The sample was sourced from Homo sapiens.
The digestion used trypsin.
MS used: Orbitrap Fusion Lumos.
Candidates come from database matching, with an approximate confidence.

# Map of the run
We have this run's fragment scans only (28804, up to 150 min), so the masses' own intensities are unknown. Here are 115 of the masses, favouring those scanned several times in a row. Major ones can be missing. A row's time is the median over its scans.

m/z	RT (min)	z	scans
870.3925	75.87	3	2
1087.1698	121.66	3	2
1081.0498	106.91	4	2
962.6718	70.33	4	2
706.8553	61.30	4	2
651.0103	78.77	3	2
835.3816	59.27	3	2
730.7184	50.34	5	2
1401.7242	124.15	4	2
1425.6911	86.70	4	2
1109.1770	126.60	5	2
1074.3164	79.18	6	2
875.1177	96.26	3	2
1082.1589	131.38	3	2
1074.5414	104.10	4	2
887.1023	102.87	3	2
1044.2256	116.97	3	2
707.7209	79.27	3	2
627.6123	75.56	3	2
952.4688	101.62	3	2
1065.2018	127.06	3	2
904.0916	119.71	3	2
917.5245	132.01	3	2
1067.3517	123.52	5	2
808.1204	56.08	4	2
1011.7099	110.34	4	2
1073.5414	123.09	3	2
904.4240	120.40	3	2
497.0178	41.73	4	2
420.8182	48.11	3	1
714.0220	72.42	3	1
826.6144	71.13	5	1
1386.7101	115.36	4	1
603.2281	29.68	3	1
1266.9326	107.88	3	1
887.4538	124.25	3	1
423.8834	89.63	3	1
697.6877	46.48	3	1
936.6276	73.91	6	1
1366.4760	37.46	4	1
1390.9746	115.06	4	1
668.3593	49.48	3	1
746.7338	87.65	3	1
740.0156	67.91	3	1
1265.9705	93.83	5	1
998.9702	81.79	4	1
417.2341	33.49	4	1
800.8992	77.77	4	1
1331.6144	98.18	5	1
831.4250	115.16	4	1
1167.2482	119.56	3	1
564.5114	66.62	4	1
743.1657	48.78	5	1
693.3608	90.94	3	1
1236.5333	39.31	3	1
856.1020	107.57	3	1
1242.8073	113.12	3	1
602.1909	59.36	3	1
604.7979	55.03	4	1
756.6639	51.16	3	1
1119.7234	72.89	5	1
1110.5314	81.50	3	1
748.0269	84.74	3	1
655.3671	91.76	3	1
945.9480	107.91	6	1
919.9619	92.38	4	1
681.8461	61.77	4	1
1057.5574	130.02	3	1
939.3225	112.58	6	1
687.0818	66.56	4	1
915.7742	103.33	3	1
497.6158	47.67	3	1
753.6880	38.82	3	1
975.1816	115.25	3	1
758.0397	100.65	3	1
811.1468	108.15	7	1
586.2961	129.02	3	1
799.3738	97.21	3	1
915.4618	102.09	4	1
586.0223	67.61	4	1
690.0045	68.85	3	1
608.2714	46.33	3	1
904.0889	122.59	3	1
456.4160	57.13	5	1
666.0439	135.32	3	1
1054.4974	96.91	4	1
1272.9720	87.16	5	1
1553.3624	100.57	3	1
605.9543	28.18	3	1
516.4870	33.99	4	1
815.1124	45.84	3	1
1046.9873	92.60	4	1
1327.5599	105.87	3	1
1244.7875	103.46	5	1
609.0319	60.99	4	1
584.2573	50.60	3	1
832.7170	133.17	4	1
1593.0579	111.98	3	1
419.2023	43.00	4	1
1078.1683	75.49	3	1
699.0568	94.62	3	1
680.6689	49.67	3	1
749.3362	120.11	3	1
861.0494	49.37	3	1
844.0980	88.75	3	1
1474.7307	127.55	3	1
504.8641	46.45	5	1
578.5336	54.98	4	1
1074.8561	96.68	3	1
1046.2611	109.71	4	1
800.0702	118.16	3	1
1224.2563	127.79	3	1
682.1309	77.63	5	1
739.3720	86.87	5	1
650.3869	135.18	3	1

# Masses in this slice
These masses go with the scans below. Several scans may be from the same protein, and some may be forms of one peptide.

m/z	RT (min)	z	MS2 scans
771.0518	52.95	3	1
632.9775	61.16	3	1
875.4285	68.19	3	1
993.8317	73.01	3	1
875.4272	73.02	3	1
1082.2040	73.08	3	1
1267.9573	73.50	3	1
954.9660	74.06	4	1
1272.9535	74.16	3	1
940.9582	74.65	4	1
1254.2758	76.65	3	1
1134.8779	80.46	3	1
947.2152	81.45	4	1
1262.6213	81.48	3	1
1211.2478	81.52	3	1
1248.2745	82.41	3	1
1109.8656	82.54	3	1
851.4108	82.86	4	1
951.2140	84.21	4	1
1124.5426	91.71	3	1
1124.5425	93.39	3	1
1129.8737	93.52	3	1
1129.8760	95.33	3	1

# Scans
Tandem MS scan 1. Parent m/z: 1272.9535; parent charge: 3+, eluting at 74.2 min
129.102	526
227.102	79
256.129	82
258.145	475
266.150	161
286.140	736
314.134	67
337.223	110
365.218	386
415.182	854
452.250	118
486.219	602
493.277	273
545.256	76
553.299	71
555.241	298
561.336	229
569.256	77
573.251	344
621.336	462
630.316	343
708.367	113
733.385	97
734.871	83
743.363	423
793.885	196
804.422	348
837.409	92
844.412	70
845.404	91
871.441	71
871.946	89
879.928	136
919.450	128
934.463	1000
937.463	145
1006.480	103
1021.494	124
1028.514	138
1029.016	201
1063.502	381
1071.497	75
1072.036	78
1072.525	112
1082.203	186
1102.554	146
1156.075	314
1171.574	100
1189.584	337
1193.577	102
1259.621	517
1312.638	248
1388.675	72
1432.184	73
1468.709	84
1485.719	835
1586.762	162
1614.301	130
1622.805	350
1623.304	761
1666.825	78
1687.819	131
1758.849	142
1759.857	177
Peptide call: [Carbamidomethyl]-VEEASPPAVQQPTDPASPTVATTPEPVGSDAGDKNATK, probability 65% / VE[Carbamidomethyl]EASPPAVQQPTDPASPTVATTPEPVGSDAGDKNATK, probability 5%
Same sequence; the site is what is uncertain.
Protein: DNA (cytosine-5)-methyltransferase 3A (DNMT3A, Q9Y6K1), if the peptide is right
Fragment matches for the leading candidate: 415.182 is b_3+ | 1485.719 is y_15+ | 1623.304 is y_33++ iso1 | 286.140 is b_2+ | 486.219 is b_4+ | 129.102 is a_1+ | 1259.621 is y_13+ | 258.145 is a_2+ | 621.336 is int(PPAVQQ) | 743.363 is y_15++ | 365.218 is int(PPAV) | 1063.502 is y_11+ | 1622.805 is y_33++ | 804.422 is y_8+ | 573.251 is b_5+ | 630.316 is y_13++ | 1156.075 is y_24++ | 555.241 is b_5-H2O+ | 493.277 is int(PPAVQ) | 1312.638 is y_27++ | 561.336 is y_5+ | 1029.016 is y_21++ iso1 | 793.885 is y_16++ | 1759.857 is y_18+ iso1 | 1586.762 is y_16+ | 266.150 is int(PPA) | 937.463 is b_9+ | 1758.849 is y_18+ | 1028.514 is y_21++ | 879.928 is y_18++ | 1687.819 is y_17+ | 1614.301 is y_33-NH3++ | 919.450 is y_9+ | 1006.480 is y_10+ | 1193.577 is b_11+ | 733.385 is y_7+ | 256.129 is int(ASP) | 227.102 is int(PE) | 1072.036 is y_22++ | 569.256 is int(PTDPAS) | 545.256 is a_5+ | 1432.184 is y_29-NH3++ | 1388.675 is y_14+ | 553.299 is int(PASPTV) | 844.412 is y_17++ | 314.134 is int(PTD)

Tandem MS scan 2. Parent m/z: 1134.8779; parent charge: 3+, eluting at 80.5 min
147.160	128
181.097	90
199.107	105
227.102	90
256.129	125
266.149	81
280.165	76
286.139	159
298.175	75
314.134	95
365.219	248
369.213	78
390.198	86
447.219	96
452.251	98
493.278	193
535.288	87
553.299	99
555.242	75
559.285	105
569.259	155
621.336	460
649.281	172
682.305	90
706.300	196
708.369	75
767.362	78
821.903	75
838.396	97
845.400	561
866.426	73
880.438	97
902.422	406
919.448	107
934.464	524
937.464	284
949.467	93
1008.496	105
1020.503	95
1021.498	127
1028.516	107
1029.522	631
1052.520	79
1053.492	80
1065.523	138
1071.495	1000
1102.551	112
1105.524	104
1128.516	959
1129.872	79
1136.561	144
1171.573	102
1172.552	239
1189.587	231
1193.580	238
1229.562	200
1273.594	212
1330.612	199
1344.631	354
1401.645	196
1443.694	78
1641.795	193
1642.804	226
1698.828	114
Peptide call: VE[Carbamidomethyl]EASPPAVQQPTDPASPTVATTPEPVGSDAGDK, probability 25% / [Carbamidomethyl]-VEEASPPAVQQPTDPASPTVATTPEPVGSDAGDK, probability 10%
Same sequence; the site is what is uncertain.
Protein: DNA (cytosine-5)-methyltransferase 3A (DNMT3A, Q9Y6K1), if the peptide is right
Fragment matches for the leading candidate: 1071.495 is y_11+ | 845.400 is y_9+ | 621.336 is int(PPAVQQ) | 1344.631 is y_14+ | 937.464 is b_9+ | 365.219 is int(PPAV) | 1172.552 is y_12+ | 1193.580 is b_11+ | 1642.804 is y_17+ iso1 | 1273.594 is y_13+ | 1641.795 is y_17+ | 493.278 is int(PPAVQ) | 649.281 is y_7+ | 286.139 is b_2+ | 569.259 is int(PTDPAS) | 1065.523 is b_10+ | 256.129 is int(ASP) | 919.448 is b_9-H2O+ | 1105.524 is y_23++ | 553.299 is int(PASPTV) | 838.396 is b_8+ | 314.134 is int(PTD) | 390.198 is y_4+ | 266.149 is int(PPA) | 1053.492 is y_11-H2O+ | 369.213 is int(PTVA) | 767.362 is b_7+ | 1443.694 is y_15+ | 280.165 is int(PTV-H2O) | 298.175 is int(PTV) | 555.242 is b_5-H2O+

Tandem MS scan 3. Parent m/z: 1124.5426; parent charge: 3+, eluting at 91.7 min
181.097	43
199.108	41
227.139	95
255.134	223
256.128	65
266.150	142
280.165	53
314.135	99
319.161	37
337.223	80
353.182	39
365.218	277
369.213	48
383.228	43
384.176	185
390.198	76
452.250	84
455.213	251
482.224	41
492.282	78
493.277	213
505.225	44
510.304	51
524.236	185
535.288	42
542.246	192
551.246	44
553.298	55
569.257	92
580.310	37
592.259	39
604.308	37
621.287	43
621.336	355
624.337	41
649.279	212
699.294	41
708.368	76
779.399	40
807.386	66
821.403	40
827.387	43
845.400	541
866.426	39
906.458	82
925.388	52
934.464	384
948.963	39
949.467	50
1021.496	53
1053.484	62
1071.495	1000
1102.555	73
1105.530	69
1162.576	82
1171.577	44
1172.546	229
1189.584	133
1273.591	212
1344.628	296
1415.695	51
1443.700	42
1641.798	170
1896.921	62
Peptide call: [Delta:H(2)C(2)]-VEEASPPAVQQPTDPASPTVATTPEPVGSDAGDK, probability 85%
Protein: DNA (cytosine-5)-methyltransferase 3A (DNMT3A, Q9Y6K1)
Fragment matches: 1071.495 is y_11+ | 845.400 is y_9+ | 621.336 is int(PPAVQQ) | 1344.628 is y_14+ | 365.218 is int(PPAV) | 455.213 is b_4+ | 1172.546 is y_12+ | 255.134 is b_2+ | 493.277 is int(PPAVQ) | 649.279 is y_7+ | 1273.591 is y_13+ | 542.246 is b_5+ | 384.176 is b_3+ | 524.236 is b_5-H2O+ | 1641.798 is y_17+ | 266.150 is int(PPA) | 314.135 is int(PTD) | 227.139 is a_2+ | 569.257 is int(PTDPAS) | 906.458 is b_9+ | 1162.576 is b_11+ | 390.198 is y_4+ | 1105.530 is y_23++ | 807.386 is b_8+ | 256.128 is int(ASP) | 1896.921 is y_20+ | 1053.484 is y_11-H2O+ | 553.298 is int(PASPTV) | 1415.695 is y_29++ | 949.467 is y_20++ iso1 | 369.213 is int(PTVA) | 505.225 is y_5+ | 621.287 is b_6-H2O+ | 827.387 is y_9-H2O+ | 181.097 is int(PT-H2O) | 1443.700 is y_15+ | 199.108 is int(PT) | 482.224 is int(PTDPA) | 821.403 is y_17++ | 779.399 is a_8+ | 592.259 is y_6+ | 353.182 is int(ASPP) | 948.963 is y_20++ | 319.161 is y_3+

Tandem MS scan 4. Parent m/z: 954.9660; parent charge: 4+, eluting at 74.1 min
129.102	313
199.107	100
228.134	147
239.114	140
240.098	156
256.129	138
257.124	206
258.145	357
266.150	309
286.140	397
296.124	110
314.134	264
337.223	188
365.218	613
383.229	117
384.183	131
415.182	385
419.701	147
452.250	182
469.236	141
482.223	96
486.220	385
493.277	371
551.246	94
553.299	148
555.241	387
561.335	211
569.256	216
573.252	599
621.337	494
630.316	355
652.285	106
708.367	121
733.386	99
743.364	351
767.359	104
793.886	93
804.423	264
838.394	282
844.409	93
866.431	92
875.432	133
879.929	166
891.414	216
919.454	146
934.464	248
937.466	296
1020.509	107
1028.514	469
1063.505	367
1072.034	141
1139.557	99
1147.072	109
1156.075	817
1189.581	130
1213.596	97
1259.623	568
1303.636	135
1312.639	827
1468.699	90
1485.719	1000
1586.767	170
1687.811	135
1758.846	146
Peptide call: [Carbamidomethyl]-VEEASPPAVQQPTDPASPTVATTPEPVGSDAGDKNATK, probability 65% / VE[Carbamidomethyl]EASPPAVQQPTDPASPTVATTPEPVGSDAGDKNATK, probability 10%
Same sequence; the site is what is uncertain.
Protein: DNA (cytosine-5)-methyltransferase 3A (DNMT3A, Q9Y6K1), if the peptide is right
Fragment matches for the leading candidate: 1485.719 is y_15+ | 1312.639 is y_27++ | 1156.075 is y_24++ | 365.218 is int(PPAV) | 573.252 is b_5+ | 1259.623 is y_13+ | 621.337 is int(PPAVQQ) | 1028.514 is y_21++ | 286.140 is b_2+ | 555.241 is b_5-H2O+ | 415.182 is b_3+ | 486.220 is b_4+ | 493.277 is int(PPAVQ) | 1063.505 is y_11+ | 258.145 is a_2+ | 630.316 is y_13++ | 743.364 is y_15++ | 129.102 is a_1+ | 266.150 is int(PPA) | 937.466 is b_9+ | 838.394 is b_8+ | 314.134 is int(PTD) | 804.423 is y_8+ | 569.256 is int(PTDPAS) | 561.335 is y_5+ | 257.124 is int(QQ) | 1586.767 is y_16+ | 879.929 is y_18++ | 553.299 is int(PASPTV) | 228.134 is int(VQ) | 1758.846 is y_18+ | 919.454 is y_9+ | 1072.034 is y_22++ | 256.129 is int(ASP) | 1303.636 is y_27-H2O++ | 1687.811 is y_17+ | 875.432 is y_27+++ | 296.124 is int(PTD-H2O) | 1147.072 is y_24-H2O++ | 767.359 is b_7+ | 199.107 is int(PT) | 733.386 is y_7+ | 1213.596 is y_25++ | 482.223 is int(PTDPA) | 793.886 is y_16++ | 844.409 is y_17++ | 1468.699 is y_15-NH3+

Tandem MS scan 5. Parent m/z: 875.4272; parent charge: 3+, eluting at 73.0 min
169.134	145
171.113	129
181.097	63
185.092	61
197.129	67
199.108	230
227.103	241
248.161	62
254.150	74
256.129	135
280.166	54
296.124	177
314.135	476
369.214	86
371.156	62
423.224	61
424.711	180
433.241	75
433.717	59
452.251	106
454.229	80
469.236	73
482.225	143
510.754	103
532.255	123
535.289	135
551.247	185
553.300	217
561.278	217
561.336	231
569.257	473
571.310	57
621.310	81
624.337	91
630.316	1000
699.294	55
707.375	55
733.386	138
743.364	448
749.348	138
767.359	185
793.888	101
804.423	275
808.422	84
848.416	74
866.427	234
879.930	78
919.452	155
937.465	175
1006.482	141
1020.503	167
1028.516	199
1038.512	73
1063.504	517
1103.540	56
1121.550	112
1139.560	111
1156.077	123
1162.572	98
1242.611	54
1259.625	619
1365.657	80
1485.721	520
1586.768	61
Peptide call: PTDPASPTVATTPEPVGSDAGDKNATK, probability 99%
Protein: DNA (cytosine-5)-methyltransferase 3A (DNMT3A, Q9Y6K1)
Fragment matches: 630.316 is y_13++ | 1259.625 is y_13+ | 1485.721 is y_15+ | 1063.504 is y_11+ | 314.135 is b_3+ | 569.257 is b_6+ | 743.364 is y_15++ | 804.423 is y_8+ | 227.103 is int(PE) | 866.427 is b_9+ | 561.336 is y_5+ | 199.108 is b_2+ | 553.300 is int(PASPTV) | 1028.516 is y_21++ | 551.247 is b_6-H2O+ | 767.359 is b_8+ | 296.124 is b_3-H2O+ | 937.465 is b_10+ | 1020.503 is b_11-H2O+ | 919.452 is y_9+ | 169.134 is int(PV-CO) | 482.225 is b_5+ | 1006.482 is y_10+ | 733.386 is y_7+ | 749.348 is b_8-H2O+ | 256.129 is int(PAS) | 171.113 is a_2+ | 1156.077 is y_24++ | 532.255 is y_11++ | 1121.550 is b_12-H2O+ | 1139.560 is b_12+ | 793.888 is y_16++ | 1162.572 is y_12+ | 369.214 is int(PTVA) | 621.310 is y_13-H2O++ | 1365.657 is b_14+ | 454.229 is a_5+ | 879.930 is y_18++ | 433.241 is y_4+ | 254.150 is int(PVG) | 848.416 is b_9-H2O+ | 1038.512 is b_11+ | 197.129 is int(PV) | 181.097 is b_2-H2O+ | 371.156 is int(DPAS) | 248.161 is y_2+ | 185.092 is int(SP) | 423.224 is int(PEPV) | 1586.768 is y_16+ | 571.310 is int(PTVATT)

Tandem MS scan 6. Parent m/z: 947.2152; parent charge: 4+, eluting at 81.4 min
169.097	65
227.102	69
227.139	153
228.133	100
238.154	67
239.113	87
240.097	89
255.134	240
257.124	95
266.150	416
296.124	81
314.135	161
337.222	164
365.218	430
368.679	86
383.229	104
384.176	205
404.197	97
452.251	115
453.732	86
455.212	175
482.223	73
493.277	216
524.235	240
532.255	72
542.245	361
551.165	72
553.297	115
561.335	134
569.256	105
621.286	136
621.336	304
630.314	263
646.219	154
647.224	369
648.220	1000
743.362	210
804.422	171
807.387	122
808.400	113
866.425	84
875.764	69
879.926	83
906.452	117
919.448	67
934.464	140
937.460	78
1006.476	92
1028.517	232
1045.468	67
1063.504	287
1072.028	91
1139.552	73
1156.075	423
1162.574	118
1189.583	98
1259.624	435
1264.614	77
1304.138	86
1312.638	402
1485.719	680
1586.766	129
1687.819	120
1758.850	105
Against scan 3, this peptide measures about 414.23 Da heavier. The peaks in common include that scan's b_2+, b_3+, b_4+, b_5+, b_8+, b_9+ and b_11+. Shifted by that mass: scan 3's y_4+ to 804.422 (y_8+ here), y_5+ to 919.448 (y_9+ here), y_6+ to 1006.476 (y_10+ here), y_7+ to 1063.504 (y_11+ here), y_11+ to 1485.719 (y_15+ here).
Peptide call: [Delta:H(2)C(2)]-VEEASPPAVQQPTDPASPTVATTPEPVGSDAGDKNATK, probability 85%
Protein: DNA (cytosine-5)-methyltransferase 3A (DNMT3A, Q9Y6K1)
Fragment matches: 1485.719 is y_15+ | 1259.624 is b_12+ | 365.218 is int(PPAV) | 1156.075 is y_24++ | 266.150 is int(PPA) | 1312.638 is y_27++ | 542.245 is b_5+ | 621.336 is int(PPAVQQ) | 1063.504 is y_11+ | 630.314 is y_13++ | 524.235 is b_5-H2O+ | 255.134 is b_2+ | 1028.517 is y_21++ | 493.277 is int(PPAVQ) | 743.362 is y_15++ | 384.176 is b_3+ | 455.212 is b_4+ | 804.422 is y_8+ | 314.135 is int(PTD) | 227.139 is a_2+ | 621.286 is b_6-H2O+ | 561.335 is y_5+ | 1586.766 is y_16+ | 807.387 is b_8+ | 1687.819 is y_17+ | 1162.574 is b_11+ | 906.452 is b_9+ | 553.297 is int(PASPTV) | 1758.850 is y_18+ | 569.256 is int(PTDPAS) | 228.133 is int(VQ) | 257.124 is int(QQ) | 1006.476 is y_10+ | 1072.028 is y_22++ | 879.926 is y_18++ | 296.124 is int(PTD-H2O) | 482.223 is int(PTDPA) | 532.255 is y_11++ | 227.102 is int(PE) | 919.448 is y_9+ | 169.097 is int(PA)

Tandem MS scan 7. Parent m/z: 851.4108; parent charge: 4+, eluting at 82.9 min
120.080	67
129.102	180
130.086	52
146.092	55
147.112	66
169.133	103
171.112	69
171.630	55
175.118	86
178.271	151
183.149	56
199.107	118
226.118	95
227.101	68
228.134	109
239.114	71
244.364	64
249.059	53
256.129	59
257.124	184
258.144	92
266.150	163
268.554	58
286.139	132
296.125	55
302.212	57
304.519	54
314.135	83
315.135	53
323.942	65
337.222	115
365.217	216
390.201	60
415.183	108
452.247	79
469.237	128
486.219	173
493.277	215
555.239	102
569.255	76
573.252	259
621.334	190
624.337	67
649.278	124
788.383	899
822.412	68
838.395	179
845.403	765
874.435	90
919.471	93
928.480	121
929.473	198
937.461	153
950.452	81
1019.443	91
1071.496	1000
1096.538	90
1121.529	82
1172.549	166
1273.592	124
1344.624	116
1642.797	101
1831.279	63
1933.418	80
Peptide call: [Carbamidomethyl]-VEEASPPAVQQPTDPASPTVATTPEPVGSDAGDK, probability 30% / VE[Carbamidomethyl]EASPPAVQQPTDPASPTVATTPEPVGSDAGDK, probability 10%
Same sequence; the site is what is uncertain.
Protein: DNA (cytosine-5)-methyltransferase 3A (DNMT3A, Q9Y6K1), if the peptide is right
Fragment matches for the leading candidate: 1071.496 is y_11+ | 845.403 is y_9+ | 573.252 is b_5+ | 365.217 is int(PPAV) | 493.277 is int(PPAVQ) | 621.334 is int(PPAVQQ) | 257.124 is int(QQ) | 129.102 is a_1+ | 838.395 is b_8+ | 486.219 is b_4+ | 1172.549 is y_12+ | 266.150 is int(PPA) | 937.461 is b_9+ | 286.139 is b_2+ | 649.278 is y_7+ | 1273.592 is y_13+ | 199.107 is int(PT) | 1344.624 is y_14+ | 228.134 is int(VQ) | 415.183 is b_3+ | 555.239 is b_5-H2O+ | 226.118 is int(QP) | 258.144 is a_2+ | 1096.538 is y_23-H2O++ | 314.135 is int(PTD) | 569.255 is int(PTDPAS) | 171.112 is int(AV) | 227.101 is int(PE) | 147.112 is y_1+ | 390.201 is y_4+ | 256.129 is int(ASP) | 296.125 is int(PTD-H2O) | 130.086 is y_1-NH3+

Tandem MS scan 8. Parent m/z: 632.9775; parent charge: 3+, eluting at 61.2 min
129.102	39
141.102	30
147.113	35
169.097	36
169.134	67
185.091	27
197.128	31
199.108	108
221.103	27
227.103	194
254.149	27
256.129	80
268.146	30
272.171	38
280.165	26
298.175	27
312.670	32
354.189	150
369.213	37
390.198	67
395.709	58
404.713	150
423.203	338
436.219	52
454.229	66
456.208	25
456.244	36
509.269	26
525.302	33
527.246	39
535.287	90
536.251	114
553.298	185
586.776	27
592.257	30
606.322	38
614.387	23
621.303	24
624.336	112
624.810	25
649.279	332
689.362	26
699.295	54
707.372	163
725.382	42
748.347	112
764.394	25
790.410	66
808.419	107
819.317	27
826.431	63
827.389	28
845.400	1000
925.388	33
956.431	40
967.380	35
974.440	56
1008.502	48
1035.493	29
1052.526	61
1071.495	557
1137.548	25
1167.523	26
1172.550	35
Against scan 3, this peptide measures about 1474.70 Da lighter. Shared peaks include that scan's y_4+, y_6+, y_7+, y_9+, y_11+ and y_12+.
Peptide call: PASPTVATTPEPVGSDAGDK, probability 99%
Protein: DNA (cytosine-5)-methyltransferase 3A (DNMT3A, Q9Y6K1)
Fragment matches: 845.400 is y_9+ | 1071.495 is y_11+ | 423.203 is y_9++ | 649.279 is y_7+ | 227.103 is int(PE) | 553.298 is b_6+ | 707.372 is b_8-H2O+ | 536.251 is y_11++ | 748.347 is y_8+ | 624.336 is b_7+ | 199.108 is int(PT) | 808.419 is b_9-H2O+ | 535.287 is b_6-H2O+ | 256.129 is b_3+ | 169.134 is int(PV-CO) | 390.198 is y_4+ | 454.229 is b_5+ | 826.431 is b_9+ | 1052.526 is b_11+ | 974.440 is y_10+ | 436.219 is b_5-H2O+ | 725.382 is b_8+ | 956.431 is y_10-H2O+ | 129.102 is y_1-H2O+ | 527.246 is y_11-H2O++ | 606.322 is b_7-H2O+ | 369.213 is int(PTVA) | 169.097 is b_2+ | 147.113 is y_1+ | 1172.550 is y_12+ | 525.302 is a_6+ | 197.128 is int(PV) | 141.102 is a_2+ | 592.257 is y_6+ | 827.389 is y_9-H2O+ | 254.149 is int(PVG) | 185.091 is int(SP) | 298.175 is int(PTV) | 586.776 is y_12++ | 280.165 is int(PTV-H2O) | 456.208 is int(PVGSD)

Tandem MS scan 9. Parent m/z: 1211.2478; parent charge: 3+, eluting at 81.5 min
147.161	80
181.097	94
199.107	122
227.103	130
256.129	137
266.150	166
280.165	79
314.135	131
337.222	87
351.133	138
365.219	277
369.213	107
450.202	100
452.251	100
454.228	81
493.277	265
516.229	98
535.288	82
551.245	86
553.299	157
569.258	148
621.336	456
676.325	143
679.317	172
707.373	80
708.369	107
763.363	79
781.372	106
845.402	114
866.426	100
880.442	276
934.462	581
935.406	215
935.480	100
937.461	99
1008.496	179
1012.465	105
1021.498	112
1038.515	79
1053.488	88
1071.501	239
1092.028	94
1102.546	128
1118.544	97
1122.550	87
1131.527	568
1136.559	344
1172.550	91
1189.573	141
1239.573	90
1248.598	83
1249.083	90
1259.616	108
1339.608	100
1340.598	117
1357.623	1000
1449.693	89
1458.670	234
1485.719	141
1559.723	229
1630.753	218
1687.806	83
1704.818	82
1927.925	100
Peptide call: VEEASPPAVQQPTDPASPTVATTPEPVGSDAGDKNAT, probability 90%
Protein: DNA (cytosine-5)-methyltransferase 3A (DNMT3A, Q9Y6K1)
Fragment matches: 1357.623 is y_14+ | 1131.527 is y_12+ | 621.336 is int(PPAVQQ) | 1136.559 is b_11+ | 365.219 is int(PPAV) | 880.442 is b_9+ | 493.277 is int(PPAVQ) | 1458.670 is y_15+ | 1559.723 is y_16+ | 1630.753 is y_17+ | 935.406 is y_10+ | 1008.496 is b_10+ | 679.317 is y_14++ | 266.150 is int(PPA) | 553.299 is int(PASPTV) | 569.258 is int(PTDPAS) | 676.325 is y_7+ | 256.129 is int(ASP) | 314.135 is int(PTD) | 227.103 is int(PE) | 199.107 is int(PT) | 1340.598 is y_14-NH3+ | 369.213 is int(PTVA) | 781.372 is b_8+ | 1339.608 is y_14-H2O+ | 1927.925 is y_20+ | 516.229 is b_5+ | 1118.544 is b_11-H2O+ | 181.097 is int(PT-H2O) | 1092.028 is y_23++ | 1449.693 is b_14+ | 1248.598 is y_26++ | 1704.818 is b_17+ | 454.228 is int(PASPT) | 763.363 is b_8-H2O+

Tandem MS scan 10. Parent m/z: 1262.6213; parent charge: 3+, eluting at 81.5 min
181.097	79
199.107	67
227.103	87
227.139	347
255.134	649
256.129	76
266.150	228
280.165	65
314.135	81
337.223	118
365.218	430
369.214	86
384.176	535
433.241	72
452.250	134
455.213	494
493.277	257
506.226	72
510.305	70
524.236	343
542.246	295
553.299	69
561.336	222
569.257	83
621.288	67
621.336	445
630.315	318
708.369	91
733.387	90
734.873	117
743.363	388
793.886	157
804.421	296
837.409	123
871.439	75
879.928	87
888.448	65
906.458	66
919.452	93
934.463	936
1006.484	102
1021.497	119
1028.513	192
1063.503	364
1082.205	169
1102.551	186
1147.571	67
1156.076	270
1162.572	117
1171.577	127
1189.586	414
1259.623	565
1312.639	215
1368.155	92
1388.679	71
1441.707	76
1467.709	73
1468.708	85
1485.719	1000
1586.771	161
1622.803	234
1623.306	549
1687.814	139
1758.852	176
The same neutral mass as scan 6, at another charge and at about the same time. Shared peaks include scan 6's y_15++, y_16+, y_17+, y_18+, y_18++, y_21++, y_24++ and y_27++.
Peptide call: [Delta:H(2)C(2)]-VEEASPPAVQQPTDPASPTVATTPEPVGSDAGDKNATK, probability 90%
Protein: DNA (cytosine-5)-methyltransferase 3A (DNMT3A, Q9Y6K1)
Fragment matches: 1485.719 is y_15+ | 255.134 is b_2+ | 1259.623 is b_12+ | 1623.306 is y_33++ iso1 | 384.176 is b_3+ | 455.213 is b_4+ | 621.336 is int(PPAVQQ) | 365.218 is int(PPAV) | 743.363 is y_15++ | 1063.503 is y_11+ | 227.139 is a_2+ | 524.236 is b_5-H2O+ | 630.315 is y_13++ | 804.421 is y_8+ | 542.246 is b_5+ | 1156.076 is y_24++ | 493.277 is int(PPAVQ) | 1622.803 is y_33++ | 266.150 is int(PPA) | 561.336 is y_5+ | 1312.639 is y_27++ | 1028.513 is y_21++ | 1758.852 is y_18+ | 1586.771 is y_16+ | 793.886 is y_16++ | 1687.814 is y_17+ | 1162.572 is b_11+ | 1006.484 is y_10+ | 919.452 is y_9+ | 1368.155 is y_28-NH3++ | 733.387 is y_7+ | 227.103 is int(PE) | 879.928 is y_18++ | 369.214 is int(PTVA) | 1468.708 is y_15-H2O+ iso1 | 569.257 is int(PTDPAS) | 314.135 is int(PTD) | 181.097 is int(PT-H2O) | 256.129 is int(ASP) | 1467.709 is y_15-H2O+ | 433.241 is y_4+ | 553.299 is int(PASPTV) | 1147.571 is y_24-NH3++ | 199.107 is int(PT) | 621.288 is b_6-H2O+ | 906.458 is b_9+ | 888.448 is b_9-H2O+

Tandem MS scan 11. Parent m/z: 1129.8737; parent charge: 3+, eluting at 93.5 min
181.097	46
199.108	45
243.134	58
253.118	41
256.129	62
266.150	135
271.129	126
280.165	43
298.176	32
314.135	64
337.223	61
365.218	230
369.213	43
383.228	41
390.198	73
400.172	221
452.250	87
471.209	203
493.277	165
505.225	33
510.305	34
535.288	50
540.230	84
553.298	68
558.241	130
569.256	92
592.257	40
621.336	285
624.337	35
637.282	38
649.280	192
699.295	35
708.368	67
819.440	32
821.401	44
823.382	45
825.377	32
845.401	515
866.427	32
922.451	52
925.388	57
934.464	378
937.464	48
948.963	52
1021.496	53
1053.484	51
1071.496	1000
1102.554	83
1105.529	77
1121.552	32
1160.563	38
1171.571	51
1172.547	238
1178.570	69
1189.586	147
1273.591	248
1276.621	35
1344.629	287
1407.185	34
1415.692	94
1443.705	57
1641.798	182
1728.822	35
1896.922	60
Against scan 3, the neutral mass is about 15.99 Da heavier. The peaks in common include that scan's y_14+, y_15+, y_17+, y_17++, y_20+, y_20++, y_23++ and y_29++. Moved by the same mass: that scan's b_2+ to 271.129, b_3+ to 400.172, b_4+ to 471.209, b_5+ to 558.241, b_8+ to 823.382.
Peptide call: [Acetyl]-VEEASPPAVQQPTDPASPTVATTPEPVGSDAGDK, probability 85%
Protein: DNA (cytosine-5)-methyltransferase 3A (DNMT3A, Q9Y6K1)
Fragment matches: 1071.496 is y_11+ | 845.401 is y_9+ | 1344.629 is y_14+ | 621.336 is int(PPAVQQ) | 1273.591 is y_13+ | 1172.547 is y_12+ | 365.218 is int(PPAV) | 400.172 is b_3+ | 471.209 is b_4+ | 649.280 is y_7+ | 1641.798 is y_17+ | 493.277 is int(PPAVQ) | 266.150 is int(PPA) | 558.241 is b_5+ | 271.129 is b_2+ | 1415.692 is y_29++ | 569.256 is int(PTDPAS) | 540.230 is b_5-H2O+ | 1105.529 is y_23++ | 390.198 is y_4+ | 1178.570 is b_11+ | 553.298 is int(PASPTV) | 314.135 is int(PTD) | 256.129 is int(ASP) | 1896.922 is y_20+ | 243.134 is a_2+ | 1443.705 is y_15+ | 948.963 is y_20++ | 922.451 is b_9+ | 1053.484 is y_11-H2O+ | 181.097 is int(PT-H2O) | 199.108 is int(PT) | 823.382 is b_8+ | 821.401 is y_17++ | 369.213 is int(PTVA) | 280.165 is int(PTV-H2O) | 253.118 is y_5++ | 592.257 is y_6+ | 1160.563 is b_11-H2O+ | 637.282 is b_6-H2O+ | 1728.822 is y_18+ | 1407.185 is y_29-NH3++ | 505.225 is y_5+ | 298.176 is int(PTV)

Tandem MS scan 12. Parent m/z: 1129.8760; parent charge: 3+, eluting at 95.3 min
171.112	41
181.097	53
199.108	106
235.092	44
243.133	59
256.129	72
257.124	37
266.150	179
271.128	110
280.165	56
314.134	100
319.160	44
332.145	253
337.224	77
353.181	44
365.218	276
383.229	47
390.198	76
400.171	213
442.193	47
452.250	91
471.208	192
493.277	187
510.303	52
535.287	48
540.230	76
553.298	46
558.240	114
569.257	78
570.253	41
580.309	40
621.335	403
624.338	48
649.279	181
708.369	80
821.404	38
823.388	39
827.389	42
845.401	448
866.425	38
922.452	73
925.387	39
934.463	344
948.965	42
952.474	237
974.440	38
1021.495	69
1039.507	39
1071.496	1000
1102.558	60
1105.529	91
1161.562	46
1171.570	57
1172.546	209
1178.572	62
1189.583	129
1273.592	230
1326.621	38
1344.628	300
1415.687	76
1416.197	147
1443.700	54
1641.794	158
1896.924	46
Same precursor as scan 11, but 2 min later. The peaks in common include that scan's y_14+, y_15+, y_17+, y_17++, y_20+, y_20++, y_23++ and y_29++.
Peptide call: [Acetyl]-VEEASPPAVQQPTDPASPTVATTPEPVGSDAGDK, probability 80%
Protein: DNA (cytosine-5)-methyltransferase 3A (DNMT3A, Q9Y6K1), if the peptide is right
Fragment matches: 1071.496 is y_11+ | 845.401 is y_9+ | 621.335 is int(PPAVQQ) | 1344.628 is y_14+ | 365.218 is int(PPAV) | 1273.592 is y_13+ | 400.171 is b_3+ | 1172.546 is y_12+ | 471.208 is b_4+ | 493.277 is int(PPAVQ) | 649.279 is y_7+ | 266.150 is int(PPA) | 1641.794 is y_17+ | 1416.197 is y_29++ iso1 | 558.240 is b_5+ | 271.128 is b_2+ | 199.108 is int(PT) | 314.134 is int(PTD) | 1105.529 is y_23++ | 569.257 is int(PTDPAS) | 390.198 is y_4+ | 1415.687 is y_29++ | 540.230 is b_5-H2O+ | 922.452 is b_9+ | 256.129 is int(ASP) | 1178.572 is b_11+ | 243.133 is a_2+ | 1443.700 is y_15+ | 181.097 is int(PT-H2O) | 442.193 is int(QPTD) | 1896.924 is y_20+ | 553.298 is int(PASPTV) | 319.160 is y_3+ | 353.181 is int(ASPP) | 948.965 is y_20++ | 827.389 is y_9-H2O+ | 171.112 is int(AV) | 823.388 is b_8+ | 1326.621 is y_14-H2O+ | 821.404 is y_17++ | 974.440 is y_10+ | 257.124 is int(QQ)

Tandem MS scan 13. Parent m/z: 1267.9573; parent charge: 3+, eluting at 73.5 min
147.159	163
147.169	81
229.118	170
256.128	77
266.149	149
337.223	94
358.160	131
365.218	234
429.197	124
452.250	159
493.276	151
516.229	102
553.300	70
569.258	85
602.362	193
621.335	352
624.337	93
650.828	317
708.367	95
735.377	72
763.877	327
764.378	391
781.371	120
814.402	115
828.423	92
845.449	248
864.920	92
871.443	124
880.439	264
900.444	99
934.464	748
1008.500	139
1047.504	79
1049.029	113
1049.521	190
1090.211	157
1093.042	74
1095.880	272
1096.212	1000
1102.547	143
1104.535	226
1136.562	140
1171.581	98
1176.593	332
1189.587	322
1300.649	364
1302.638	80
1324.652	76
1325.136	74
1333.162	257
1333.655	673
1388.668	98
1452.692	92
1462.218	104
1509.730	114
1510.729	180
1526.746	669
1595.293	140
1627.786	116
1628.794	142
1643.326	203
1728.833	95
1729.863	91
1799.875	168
Peptide call: VEEASPPAVQQPTDPASPTVATTPEPVGSDAGDK[Trimethyl]NATK, probability 30%
Protein: DNA (cytosine-5)-methyltransferase 3A (DNMT3A, Q9Y6K1), if the peptide is right
Fragment matches: 1333.655 is y_27++ | 764.378 is y_15++ | 621.335 is int(PPAVQQ) | 880.439 is b_9+ | 365.218 is int(PPAV) | 1049.521 is y_21++ | 1510.729 is y_15-NH3+ | 229.118 is b_2+ | 493.276 is int(PPAVQ) | 266.149 is int(PPA) | 1628.794 is y_16+ | 1136.562 is b_11+ | 1595.293 is y_32++ | 1008.500 is b_10+ | 358.160 is b_3+ | 429.197 is b_4+ | 781.371 is b_8+ | 1509.730 is y_15-H2O+ | 516.229 is b_5+ | 1388.668 is y_28-H2O++ | 1452.692 is y_29-H2O++ | 1729.863 is y_17+ | 569.258 is int(PTDPAS) | 256.128 is int(ASP) | 1324.652 is y_27-H2O++ | 1093.042 is y_22++ | 1325.136 is y_27-NH3++ | 553.300 is int(PASPTV)

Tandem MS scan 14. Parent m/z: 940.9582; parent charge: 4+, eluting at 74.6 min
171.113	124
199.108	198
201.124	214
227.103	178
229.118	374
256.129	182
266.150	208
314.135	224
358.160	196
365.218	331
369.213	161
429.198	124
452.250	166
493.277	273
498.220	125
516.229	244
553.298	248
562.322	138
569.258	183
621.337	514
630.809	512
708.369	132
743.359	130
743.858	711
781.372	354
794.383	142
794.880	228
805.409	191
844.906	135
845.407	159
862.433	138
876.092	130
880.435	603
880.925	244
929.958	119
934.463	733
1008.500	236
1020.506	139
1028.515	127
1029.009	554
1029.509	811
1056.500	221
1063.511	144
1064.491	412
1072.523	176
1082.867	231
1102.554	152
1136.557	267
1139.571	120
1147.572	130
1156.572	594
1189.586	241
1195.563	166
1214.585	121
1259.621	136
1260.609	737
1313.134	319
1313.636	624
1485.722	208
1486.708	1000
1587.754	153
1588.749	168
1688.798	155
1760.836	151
Relative to scan 9, the neutral mass is about 129.08 Da heavier. Recurring here: that scan's b_5+, b_8+, b_9+, b_10+ and b_11+. Moved by the same mass, divided by the ion's charge: that scan's y_7+ to 805.409 (y_8+ here), y_10+ to 1064.491 (y_11+ here), y_12+ to 1260.609 (y_13+ here), y_14+ to 1486.708 (y_15+ here), y_14++ to 743.858 (y_15++ here).
Peptide call: VEEASPPAVQQPTDPASPTVATTPEPVGSDAGDKN[Deamidated]ATK, probability 95%
Protein: DNA (cytosine-5)-methyltransferase 3A (DNMT3A, Q9Y6K1)
Fragment matches: 1486.708 is y_15+ | 1029.509 is y_21++ iso1 | 1260.609 is y_13+ | 743.858 is y_15++ | 1313.636 is y_27++ iso1 | 880.435 is b_9+ | 1156.572 is y_24++ | 1029.009 is y_21++ | 621.337 is int(PPAVQQ) | 630.809 is y_13++ | 1064.491 is y_11+ | 229.118 is b_2+ | 781.372 is b_8+ | 365.218 is int(PPAV) | 1313.134 is y_27++ | 493.277 is int(PPAVQ) | 1136.557 is b_11+ | 553.298 is int(PASPTV) | 516.229 is b_5+ | 1008.500 is b_10+ | 794.880 is y_16++ iso1 | 314.135 is int(PTD) | 201.124 is a_2+ | 266.150 is int(PPA) | 199.108 is int(PT) | 358.160 is b_3+ | 805.409 is y_8+ | 569.258 is int(PTDPAS) | 256.129 is int(ASP) | 227.103 is int(PE) | 1072.523 is y_22++ | 1588.749 is y_16+ iso1 | 369.213 is int(PTVA) | 845.407 is y_17++ iso1 | 1688.798 is y_17+ | 1587.754 is y_16+ | 1063.511 is y_22-H2O++ | 794.383 is y_16++ | 1020.506 is y_21-NH3++ | 562.322 is y_5+ | 862.433 is b_9-H2O+ | 844.906 is y_17++ | 1147.572 is y_24-H2O++ | 498.220 is b_5-H2O+ | 429.198 is b_4+ | 171.113 is int(AV) | 929.958 is y_19++

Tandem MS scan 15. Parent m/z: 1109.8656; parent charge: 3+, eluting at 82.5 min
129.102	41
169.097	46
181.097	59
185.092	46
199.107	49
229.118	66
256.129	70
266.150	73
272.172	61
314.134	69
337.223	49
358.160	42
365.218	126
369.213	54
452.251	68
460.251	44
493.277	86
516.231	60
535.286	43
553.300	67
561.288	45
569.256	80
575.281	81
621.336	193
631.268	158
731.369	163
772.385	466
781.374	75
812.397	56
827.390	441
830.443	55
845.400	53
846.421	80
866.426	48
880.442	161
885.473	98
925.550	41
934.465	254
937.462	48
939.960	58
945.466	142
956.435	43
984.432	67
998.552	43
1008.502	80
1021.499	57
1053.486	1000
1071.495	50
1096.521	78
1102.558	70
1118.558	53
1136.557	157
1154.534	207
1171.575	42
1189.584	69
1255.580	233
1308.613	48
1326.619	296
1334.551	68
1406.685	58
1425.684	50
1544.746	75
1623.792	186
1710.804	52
Peptide call: unidentified

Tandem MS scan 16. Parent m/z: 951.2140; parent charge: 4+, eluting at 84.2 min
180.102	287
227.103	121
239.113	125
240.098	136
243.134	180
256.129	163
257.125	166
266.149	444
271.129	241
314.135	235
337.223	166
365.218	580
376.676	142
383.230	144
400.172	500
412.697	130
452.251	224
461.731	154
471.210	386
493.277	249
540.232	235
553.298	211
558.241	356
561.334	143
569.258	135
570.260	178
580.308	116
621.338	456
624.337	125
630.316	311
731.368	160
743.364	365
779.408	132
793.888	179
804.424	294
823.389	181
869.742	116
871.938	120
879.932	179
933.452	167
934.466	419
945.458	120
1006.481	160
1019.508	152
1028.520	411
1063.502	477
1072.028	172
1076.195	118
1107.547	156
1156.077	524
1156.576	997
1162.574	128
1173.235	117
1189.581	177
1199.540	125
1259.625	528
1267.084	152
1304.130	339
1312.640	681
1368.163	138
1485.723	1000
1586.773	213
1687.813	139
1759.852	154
Against scan 11, the neutral mass is about 414.23 Da heavier. Shared peaks include that scan's b_2+, b_3+, b_4+, b_5+ and b_8+. Shifted by that mass: scan 11's y_4+ to 804.424 (y_8+ here), y_6+ to 1006.481 (y_10+ here), y_7+ to 1063.502 (y_11+ here), y_9+ to 1259.625 (y_13+ here), y_11+ to 1485.723 (y_15+ here).
Peptide call: [Acetyl]-VEEASPPAVQQPTDPASPTVATTPEPVGSDAGDKNATK, probability 90%
Protein: DNA (cytosine-5)-methyltransferase 3A (DNMT3A, Q9Y6K1)
Fragment matches: 1485.723 is y_15+ | 1156.576 is y_24++ iso1 | 1312.640 is y_27++ | 365.218 is int(PPAV) | 1259.625 is y_13+ | 1156.077 is y_24++ | 400.172 is b_3+ | 1063.502 is y_11+ | 621.338 is int(PPAVQQ) | 266.149 is int(PPA) | 1028.520 is y_21++ | 471.210 is b_4+ | 743.364 is y_15++ | 558.241 is b_5+ | 1304.130 is y_27-NH3++ | 630.316 is y_13++ | 804.424 is y_8+ | 493.277 is int(PPAVQ) | 271.129 is b_2+ | 540.232 is b_5-H2O+ | 314.135 is int(PTD) | 1586.773 is y_16+ | 553.298 is int(PASPTV) | 823.389 is b_8+ | 243.134 is a_2+ | 793.888 is y_16++ | 879.932 is y_18++ | 1072.028 is y_22++ | 257.125 is int(QQ) | 256.129 is int(ASP) | 1006.481 is y_10+ | 1107.547 is y_23++ | 1019.508 is y_21-H2O++ | 561.334 is y_5+ | 1687.813 is y_17+ | 1368.163 is y_28-NH3++ | 569.258 is int(PTDPAS) | 1162.574 is y_12+ | 227.103 is int(PE)

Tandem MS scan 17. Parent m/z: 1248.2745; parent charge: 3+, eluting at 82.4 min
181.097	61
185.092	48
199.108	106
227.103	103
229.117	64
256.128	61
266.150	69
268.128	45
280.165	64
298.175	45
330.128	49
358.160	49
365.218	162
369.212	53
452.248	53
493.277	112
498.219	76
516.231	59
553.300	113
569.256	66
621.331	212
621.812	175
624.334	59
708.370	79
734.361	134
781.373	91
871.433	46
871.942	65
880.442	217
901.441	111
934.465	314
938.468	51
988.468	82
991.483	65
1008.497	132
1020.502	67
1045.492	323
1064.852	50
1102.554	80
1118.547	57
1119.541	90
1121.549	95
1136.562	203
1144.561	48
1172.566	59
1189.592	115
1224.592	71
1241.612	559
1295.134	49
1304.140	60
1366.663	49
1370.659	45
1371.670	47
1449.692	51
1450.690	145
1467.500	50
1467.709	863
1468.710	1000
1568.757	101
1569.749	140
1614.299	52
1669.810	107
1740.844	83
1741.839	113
Peptide call: VEEASPPAVQQPTDPASPTVATTPEPVGSDAGDKN[Ammonia-loss]ATK, probability 30%
Protein: DNA (cytosine-5)-methyltransferase 3A (DNMT3A, Q9Y6K1), if the peptide is right
Fragment matches: 1468.710 is y_15+ | 880.442 is b_9+ | 1136.562 is b_11+ | 621.812 is y_13++ | 365.218 is int(PPAV) | 1450.690 is y_15-H2O+ | 1569.749 is y_16+ | 1008.497 is b_10+ | 1741.839 is y_18+ | 553.300 is int(PASPTV) | 493.277 is int(PPAVQ) | 781.373 is b_8+ | 1119.541 is b_11-NH3+ | 498.219 is b_5-H2O+ | 1224.592 is y_13-H2O+ | 266.150 is int(PPA) | 569.256 is int(PTDPAS) | 991.483 is b_10-NH3+ | 871.942 is y_18++ iso1 | 229.117 is b_2+ | 280.165 is int(PTV-H2O) | 256.128 is int(ASP) | 1304.140 is y_27++ | 516.231 is b_5+ | 1118.547 is b_11-H2O+ | 369.212 is int(PTVA) | 1614.299 is y_33++ | 1449.692 is b_14+ | 330.128 is int(EEA) | 358.160 is b_3+ | 1295.134 is y_27-H2O++ | 871.433 is y_18++ | 298.175 is int(PTV)

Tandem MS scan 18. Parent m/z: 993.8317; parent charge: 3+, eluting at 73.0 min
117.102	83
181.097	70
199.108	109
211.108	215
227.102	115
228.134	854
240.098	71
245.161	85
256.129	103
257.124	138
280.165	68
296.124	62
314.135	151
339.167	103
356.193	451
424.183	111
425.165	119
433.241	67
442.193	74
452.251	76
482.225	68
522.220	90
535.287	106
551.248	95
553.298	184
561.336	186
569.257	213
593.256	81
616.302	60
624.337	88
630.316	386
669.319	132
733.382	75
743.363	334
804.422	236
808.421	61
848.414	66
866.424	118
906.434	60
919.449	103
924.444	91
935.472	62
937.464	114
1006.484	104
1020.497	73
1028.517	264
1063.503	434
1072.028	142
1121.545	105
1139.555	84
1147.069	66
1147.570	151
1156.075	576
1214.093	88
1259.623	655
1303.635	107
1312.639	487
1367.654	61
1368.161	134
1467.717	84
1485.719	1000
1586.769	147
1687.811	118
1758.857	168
Against scan 5, the neutral mass is about 355.21 Da heavier. Recurring here: that scan's y_11+, y_13+, y_13++, y_15+, y_15++, y_16+, y_21++ and y_24++.
Peptide call: VQQPTDPASPTVATTPEPVGSDAGDKNATK, probability 90%
Protein: DNA (cytosine-5)-methyltransferase 3A (DNMT3A, Q9Y6K1)
Fragment matches: 1485.719 is y_15+ | 228.134 is b_2+ | 1259.623 is y_13+ | 1156.075 is y_24++ | 1312.639 is y_27++ | 356.193 is b_3+ | 1063.503 is y_11+ | 630.316 is y_13++ | 743.363 is y_15++ | 1028.517 is y_21++ | 804.422 is y_8+ | 211.108 is b_2-NH3+ | 569.257 is int(PTDPAS) | 561.336 is y_5+ | 553.298 is int(PASPTV) | 1758.857 is y_18+ | 314.135 is int(PTD) | 1147.570 is y_24-NH3++ | 1586.769 is y_16+ | 1072.028 is y_22++ | 257.124 is int(QQ) | 1368.161 is y_28-NH3++ | 669.319 is b_6+ | 1687.811 is y_17+ | 227.102 is int(PE) | 199.108 is int(PT) | 1303.635 is y_27-H2O++ | 1006.484 is y_10+ | 339.167 is b_3-NH3+ | 919.449 is y_9+ | 256.129 is int(PAS) | 924.444 is b_9+ | 1467.717 is y_15-H2O+ | 733.382 is y_7+ | 442.193 is int(QPTD) | 181.097 is int(PT-H2O) | 482.225 is int(PTDPA) | 433.241 is y_4+ | 1147.069 is y_24-H2O++ | 296.124 is int(PTD-H2O) | 1367.654 is y_28-H2O++ | 906.434 is b_9-H2O+

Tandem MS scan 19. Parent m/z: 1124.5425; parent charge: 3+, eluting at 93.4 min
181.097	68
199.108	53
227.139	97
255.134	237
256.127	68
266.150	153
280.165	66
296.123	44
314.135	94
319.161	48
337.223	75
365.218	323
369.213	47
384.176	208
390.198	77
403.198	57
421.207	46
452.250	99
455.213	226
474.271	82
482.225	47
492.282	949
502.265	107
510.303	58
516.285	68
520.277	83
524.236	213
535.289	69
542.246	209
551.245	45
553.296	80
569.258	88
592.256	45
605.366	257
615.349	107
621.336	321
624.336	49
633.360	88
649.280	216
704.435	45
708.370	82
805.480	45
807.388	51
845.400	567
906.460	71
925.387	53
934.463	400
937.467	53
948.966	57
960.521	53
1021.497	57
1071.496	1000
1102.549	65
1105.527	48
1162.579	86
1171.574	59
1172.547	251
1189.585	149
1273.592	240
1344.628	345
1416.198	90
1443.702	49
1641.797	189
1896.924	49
The same precursor as scan 3, but 2 min later. The peaks in common include that scan's y_12+, y_13+, y_14+, y_15+, y_17+, y_20+, y_20++ and y_23++.
Peptide call: [Delta:H(2)C(2)]-VEEASPPAVQQPTDPASPTVATTPEPVGSDAGDK, probability 85%
Protein: DNA (cytosine-5)-methyltransferase 3A (DNMT3A, Q9Y6K1)
Fragment matches: 1071.496 is y_11+ | 845.400 is y_9+ | 1344.628 is y_14+ | 365.218 is int(PPAV) | 621.336 is int(PPAVQQ) | 1172.547 is y_12+ | 1273.592 is y_13+ | 255.134 is b_2+ | 455.213 is b_4+ | 649.280 is y_7+ | 524.236 is b_5-H2O+ | 542.246 is b_5+ | 384.176 is b_3+ | 1641.797 is y_17+ | 266.150 is int(PPA) | 227.139 is a_2+ | 314.135 is int(PTD) | 569.258 is int(PTDPAS) | 1162.579 is b_11+ | 553.296 is int(PASPTV) | 390.198 is y_4+ | 906.460 is b_9+ | 181.097 is int(PT-H2O) | 256.127 is int(ASP) | 948.966 is y_20++ | 199.108 is int(PT) | 807.388 is b_8+ | 1896.924 is y_20+ | 1443.702 is y_15+ | 1105.527 is y_23++ | 319.161 is y_3+ | 369.213 is int(PTVA) | 482.225 is int(PTDPA) | 592.256 is y_6+ | 296.123 is int(PTD-H2O)

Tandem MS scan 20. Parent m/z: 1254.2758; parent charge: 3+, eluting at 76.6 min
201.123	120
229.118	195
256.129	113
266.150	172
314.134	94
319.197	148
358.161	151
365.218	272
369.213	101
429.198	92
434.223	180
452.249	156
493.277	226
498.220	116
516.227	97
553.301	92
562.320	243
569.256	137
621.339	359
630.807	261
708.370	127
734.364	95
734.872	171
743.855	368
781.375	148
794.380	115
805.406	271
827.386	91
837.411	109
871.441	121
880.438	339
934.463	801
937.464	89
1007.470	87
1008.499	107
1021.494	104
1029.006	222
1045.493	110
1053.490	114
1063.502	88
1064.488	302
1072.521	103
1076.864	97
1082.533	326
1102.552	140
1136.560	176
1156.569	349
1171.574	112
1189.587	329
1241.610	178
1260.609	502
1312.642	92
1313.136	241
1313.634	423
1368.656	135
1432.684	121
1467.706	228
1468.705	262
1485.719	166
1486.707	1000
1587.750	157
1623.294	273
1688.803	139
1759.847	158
The same neutral mass as scan 14, in a different charge state, but 2 min later. The peaks in common include that scan's y_15++, y_16+, y_16++, y_17+, y_21++, y_22++, y_24++ and y_27++.
Peptide call: VEEASPPAVQQPTDPASPTVATTPEPVGSDAGDKN[Deamidated]ATK, probability 98%
Protein: DNA (cytosine-5)-methyltransferase 3A (DNMT3A, Q9Y6K1)
Fragment matches: 1486.707 is y_15+ | 1260.609 is y_13+ | 1313.634 is y_27++ iso1 | 743.855 is y_15++ | 621.339 is int(PPAVQQ) | 1156.569 is y_24++ | 880.438 is b_9+ | 1064.488 is y_11+ | 1623.294 is y_33++ | 365.218 is int(PPAV) | 805.406 is y_8+ | 1468.705 is y_15-H2O+ | 630.807 is y_13++ | 562.320 is y_5+ | 1313.136 is y_27++ | 493.277 is int(PPAVQ) | 1029.006 is y_21++ | 229.118 is b_2+ | 434.223 is y_4+ | 1136.560 is b_11+ | 266.150 is int(PPA) | 1759.847 is y_18+ | 1587.750 is y_16+ | 358.161 is b_3+ | 319.197 is y_3+ | 781.375 is b_8+ | 1688.803 is y_17+ | 569.256 is int(PTDPAS) | 1368.656 is y_28-NH3++ | 201.123 is a_2+ | 498.220 is b_5-H2O+ | 794.380 is y_16++ | 256.129 is int(ASP) | 1008.499 is b_10+ | 1072.521 is y_22++ | 369.213 is int(PTVA) | 516.227 is b_5+ | 734.364 is y_7+ | 314.134 is int(PTD) | 429.198 is b_4+ | 553.301 is int(PASPTV) | 1007.470 is y_10+

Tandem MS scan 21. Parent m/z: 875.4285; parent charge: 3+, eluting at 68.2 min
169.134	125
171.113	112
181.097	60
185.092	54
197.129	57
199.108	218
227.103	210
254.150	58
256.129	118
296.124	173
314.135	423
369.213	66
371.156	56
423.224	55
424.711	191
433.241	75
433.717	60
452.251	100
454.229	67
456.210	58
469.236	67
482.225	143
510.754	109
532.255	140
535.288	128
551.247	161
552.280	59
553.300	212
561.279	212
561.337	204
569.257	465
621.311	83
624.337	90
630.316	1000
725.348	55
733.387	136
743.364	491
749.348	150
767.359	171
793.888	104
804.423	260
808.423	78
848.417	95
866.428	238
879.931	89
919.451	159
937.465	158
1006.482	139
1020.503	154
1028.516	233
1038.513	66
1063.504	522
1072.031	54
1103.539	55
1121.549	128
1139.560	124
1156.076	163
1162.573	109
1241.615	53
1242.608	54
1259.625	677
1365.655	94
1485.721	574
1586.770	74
The same precursor as scan 5, but 5 min earlier. The peaks in common include that scan's y_13++, y_15+, y_15++, y_16+, y_16++, y_18++, y_21++ and y_24++.
Peptide call: PTDPASPTVATTPEPVGSDAGDKNATK, probability 99%
Protein: DNA (cytosine-5)-methyltransferase 3A (DNMT3A, Q9Y6K1)
Fragment matches: 630.316 is y_13++ | 1259.625 is y_13+ | 1485.721 is y_15+ | 1063.504 is y_11+ | 743.364 is y_15++ | 569.257 is b_6+ | 314.135 is b_3+ | 804.423 is y_8+ | 866.428 is b_9+ | 1028.516 is y_21++ | 199.108 is b_2+ | 553.300 is int(PASPTV) | 227.103 is int(PE) | 561.337 is y_5+ | 296.124 is b_3-H2O+ | 767.359 is b_8+ | 1156.076 is y_24++ | 551.247 is b_6-H2O+ | 919.451 is y_9+ | 937.465 is b_10+ | 1020.503 is b_11-H2O+ | 749.348 is b_8-H2O+ | 482.225 is b_5+ | 532.255 is y_11++ | 1006.482 is y_10+ | 733.387 is y_7+ | 1121.549 is b_12-H2O+ | 169.134 is int(PV-CO) | 1139.560 is b_12+ | 256.129 is int(PAS) | 171.113 is a_2+ | 1162.573 is y_12+ | 793.888 is y_16++ | 848.417 is b_9-H2O+ | 1365.655 is b_14+ | 879.931 is y_18++ | 621.311 is y_13-H2O++ | 433.241 is y_4+ | 1586.770 is y_16+ | 454.229 is a_5+ | 1038.513 is b_11+ | 369.213 is int(PTVA) | 181.097 is b_2-H2O+ | 254.150 is int(PVG) | 456.210 is int(PVGSD) | 197.129 is int(PV) | 371.156 is int(DPAS) | 423.224 is int(PEPV) | 185.092 is int(SP) | 1072.031 is y_22++ | 1242.608 is y_13-NH3+ | 1241.615 is y_13-H2O+

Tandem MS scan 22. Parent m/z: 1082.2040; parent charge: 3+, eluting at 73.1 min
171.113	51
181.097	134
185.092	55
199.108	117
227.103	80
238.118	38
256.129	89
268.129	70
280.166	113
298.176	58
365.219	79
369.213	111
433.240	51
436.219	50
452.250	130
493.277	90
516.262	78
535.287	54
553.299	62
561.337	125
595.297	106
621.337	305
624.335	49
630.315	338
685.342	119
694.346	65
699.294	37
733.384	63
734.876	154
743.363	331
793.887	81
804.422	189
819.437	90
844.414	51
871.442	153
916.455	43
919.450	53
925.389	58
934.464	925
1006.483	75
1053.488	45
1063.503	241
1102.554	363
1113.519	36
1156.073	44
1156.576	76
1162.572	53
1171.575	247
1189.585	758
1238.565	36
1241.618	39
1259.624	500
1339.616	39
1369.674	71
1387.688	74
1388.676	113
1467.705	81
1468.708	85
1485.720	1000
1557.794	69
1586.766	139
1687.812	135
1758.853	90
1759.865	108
Relative to scan 18, this peptide measures about 265.12 Da heavier. Recurring here: scan 18's y_13+, y_13++, y_15+, y_15++, y_16+, y_17+, y_18+ and y_24++. Shifted by that mass: scan 18's b_9+ to 1189.585 (b_12+ here).
Peptide call: PPAVQQPTDPASPTVATTPEPVGSDAGDKNATK, probability 99%
Protein: DNA (cytosine-5)-methyltransferase 3A (DNMT3A, Q9Y6K1)
Fragment matches: 1485.720 is y_15+ | 934.464 is b_9+ | 1189.585 is b_12+ | 1259.624 is y_13+ | 1102.554 is b_11+ | 630.315 is y_13++ | 743.363 is y_15++ | 621.337 is b_6+ | 1171.575 is b_12-H2O+ | 1063.503 is y_11+ | 804.422 is y_8+ | 1586.766 is y_16+ | 1687.812 is y_17+ | 181.097 is int(PT-H2O) | 561.337 is y_5+ | 199.108 is int(PT) | 1388.676 is y_14+ | 280.166 is int(PTV-H2O) | 369.213 is int(PTVA) | 1759.865 is y_18+ iso1 | 819.437 is b_8+ | 1758.853 is y_18+ | 493.277 is b_5+ | 256.129 is int(PAS) | 1468.708 is y_15-H2O+ iso1 | 1467.705 is y_15-H2O+ | 793.887 is y_16++ | 227.103 is int(PE) | 365.219 is b_4+ | 1156.576 is y_24++ iso1 | 1006.483 is y_10+ | 1387.688 is b_14+ | 1369.674 is b_14-H2O+ | 1557.794 is b_16+ | 733.384 is y_7+ | 553.299 is int(PASPTV) | 298.176 is int(PTV) | 185.092 is int(SP) | 919.450 is y_9+ | 1162.572 is y_12+ | 844.414 is y_17++ | 433.240 is y_4+ | 171.113 is int(AV) | 1156.073 is y_24++ | 916.455 is b_9-H2O+ | 1241.618 is y_13-H2O+ | 238.118 is int(PAS-H2O)

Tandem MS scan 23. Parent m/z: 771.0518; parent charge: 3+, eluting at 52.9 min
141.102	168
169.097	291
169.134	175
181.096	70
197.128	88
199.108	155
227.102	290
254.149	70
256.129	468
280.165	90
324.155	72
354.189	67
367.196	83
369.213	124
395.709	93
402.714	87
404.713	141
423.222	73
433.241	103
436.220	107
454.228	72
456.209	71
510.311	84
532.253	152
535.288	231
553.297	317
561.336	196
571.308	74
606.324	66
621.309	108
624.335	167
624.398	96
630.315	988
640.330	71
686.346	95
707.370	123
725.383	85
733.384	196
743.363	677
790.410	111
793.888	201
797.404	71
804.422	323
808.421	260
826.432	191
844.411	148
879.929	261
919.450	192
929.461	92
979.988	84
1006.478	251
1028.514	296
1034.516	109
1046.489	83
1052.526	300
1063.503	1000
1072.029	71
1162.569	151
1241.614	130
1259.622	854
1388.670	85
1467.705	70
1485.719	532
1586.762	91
Against scan 5, this peptide measures about 313.13 Da lighter. Recurring here: that scan's y_13+, y_13++, y_15+, y_15++, y_16+, y_16++, y_18++ and y_21++. Shifted by that mass: that scan's b_5+ to 169.097 (b_2+ here), b_6+ to 256.129 (b_3+ here), b_8+ to 454.228 (b_5+ here), b_9+ to 553.297 (b_6+ here), b_10+ to 624.335 (b_7+ here).
Peptide call: PASPTVATTPEPVGSDAGDKNATK, probability 99%
Protein: DNA (cytosine-5)-methyltransferase 3A (DNMT3A, Q9Y6K1)
Fragment matches: 1063.503 is y_11+ | 630.315 is y_13++ | 1259.622 is y_13+ | 743.363 is y_15++ | 1485.719 is y_15+ | 256.129 is b_3+ | 804.422 is y_8+ | 553.297 is b_6+ | 1052.526 is b_11+ | 1028.514 is y_21++ | 169.097 is b_2+ | 227.102 is int(PE) | 879.929 is y_18++ | 808.421 is b_9-H2O+ | 1006.478 is y_10+ | 535.288 is b_6-H2O+ | 793.888 is y_16++ | 733.384 is y_7+ | 561.336 is y_5+ | 919.450 is y_9+ | 826.432 is b_9+ | 169.134 is int(PV-CO) | 141.102 is a_2+ | 624.335 is b_7+ | 199.108 is int(PT) | 532.253 is y_11++ | 1162.569 is y_12+ | 844.411 is y_17++ | 1241.614 is y_13-H2O+ | 369.213 is int(PTVA) | 707.370 is b_8-H2O+ | 1034.516 is b_11-H2O+ | 621.309 is y_13-H2O++ | 436.220 is b_5-H2O+ | 433.241 is y_4+ | 929.461 is y_19++ | 1586.762 is y_16+ | 197.128 is int(PV) | 402.714 is y_8++ | 725.383 is b_8+ | 1388.670 is y_14+ | 979.988 is y_20++ | 367.196 is y_7++ | 571.308 is int(PTVATT) | 423.222 is int(PEPV) | 454.228 is b_5+ | 324.155 is int(PEP) | 456.209 is int(PVGSD) | 1072.029 is y_22++ | 1467.705 is y_15-H2O+ | 254.149 is int(PVG) | 181.096 is int(PT-H2O) | 606.324 is b_7-H2O+

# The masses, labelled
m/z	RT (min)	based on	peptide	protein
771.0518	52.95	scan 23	PASPTVATTPEPVGSDAGDKNATK	DNMT3A
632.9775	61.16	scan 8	PASPTVATTPEPVGSDAGDK	DNMT3A
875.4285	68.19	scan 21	PTDPASPTVATTPEPVGSDAGDKNATK	DNMT3A
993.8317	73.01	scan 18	VQQPTDPASPTVATTPEPVGSDAGDKNATK	DNMT3A
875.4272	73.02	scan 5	PTDPASPTVATTPEPVGSDAGDKNATK	DNMT3A
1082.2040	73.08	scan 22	PPAVQQPTDPASPTVATTPEPVGSDAGDKNATK	DNMT3A
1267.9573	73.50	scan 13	VEEASPPAVQQPTDPASPTVATTPEPVGSDAGDK[Trimethyl]NATK (only a guess)	DNMT3A, if the peptide is right
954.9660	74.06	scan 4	[Carbamidomethyl]-VEEASPPAVQQPTDPASPTVATTPEPVGSDAGDKNATK (uncertain)	DNMT3A, if the peptide is right
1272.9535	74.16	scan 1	[Carbamidomethyl]-VEEASPPAVQQPTDPASPTVATTPEPVGSDAGDKNATK (uncertain)	DNMT3A, if the peptide is right
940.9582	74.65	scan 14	VEEASPPAVQQPTDPASPTVATTPEPVGSDAGDKN[Deamidated]ATK	DNMT3A
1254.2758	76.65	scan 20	VEEASPPAVQQPTDPASPTVATTPEPVGSDAGDKN[Deamidated]ATK	DNMT3A
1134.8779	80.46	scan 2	VE[Carbamidomethyl]EASPPAVQQPTDPASPTVATTPEPVGSDAGDK (only a guess)	DNMT3A, if the peptide is right
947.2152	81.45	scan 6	[Delta:H(2)C(2)]-VEEASPPAVQQPTDPASPTVATTPEPVGSDAGDKNATK	DNMT3A
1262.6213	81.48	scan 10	[Delta:H(2)C(2)]-VEEASPPAVQQPTDPASPTVATTPEPVGSDAGDKNATK	DNMT3A
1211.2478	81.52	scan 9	VEEASPPAVQQPTDPASPTVATTPEPVGSDAGDKNAT	DNMT3A
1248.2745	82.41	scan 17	VEEASPPAVQQPTDPASPTVATTPEPVGSDAGDKN[Ammonia-loss]ATK (only a guess)	DNMT3A, if the peptide is right
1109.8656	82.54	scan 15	unknown	-
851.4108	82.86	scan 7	[Carbamidomethyl]-VEEASPPAVQQPTDPASPTVATTPEPVGSDAGDK (only a guess)	DNMT3A, if the peptide is right
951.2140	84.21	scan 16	[Acetyl]-VEEASPPAVQQPTDPASPTVATTPEPVGSDAGDKNATK	DNMT3A
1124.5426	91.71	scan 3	[Delta:H(2)C(2)]-VEEASPPAVQQPTDPASPTVATTPEPVGSDAGDK	DNMT3A
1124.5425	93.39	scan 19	[Delta:H(2)C(2)]-VEEASPPAVQQPTDPASPTVATTPEPVGSDAGDK	DNMT3A
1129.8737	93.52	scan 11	[Acetyl]-VEEASPPAVQQPTDPASPTVATTPEPVGSDAGDK	DNMT3A
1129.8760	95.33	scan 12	[Acetyl]-VEEASPPAVQQPTDPASPTVATTPEPVGSDAGDK (uncertain)	DNMT3A, if the peptide is right

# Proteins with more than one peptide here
- Scans 3, 5, 6, 8, 9, 10, 11, 14, 16, 18, 19, 20, 21, 22 and 23: 8 peptides of DNA (cytosine-5)-methyltransferase 3A (DNMT3A, Q9Y6K1). These scans cover residues 239-276 of its 912 residues. Scans 1, 2, 4, 7, 12, 13 and 17 may belong here too.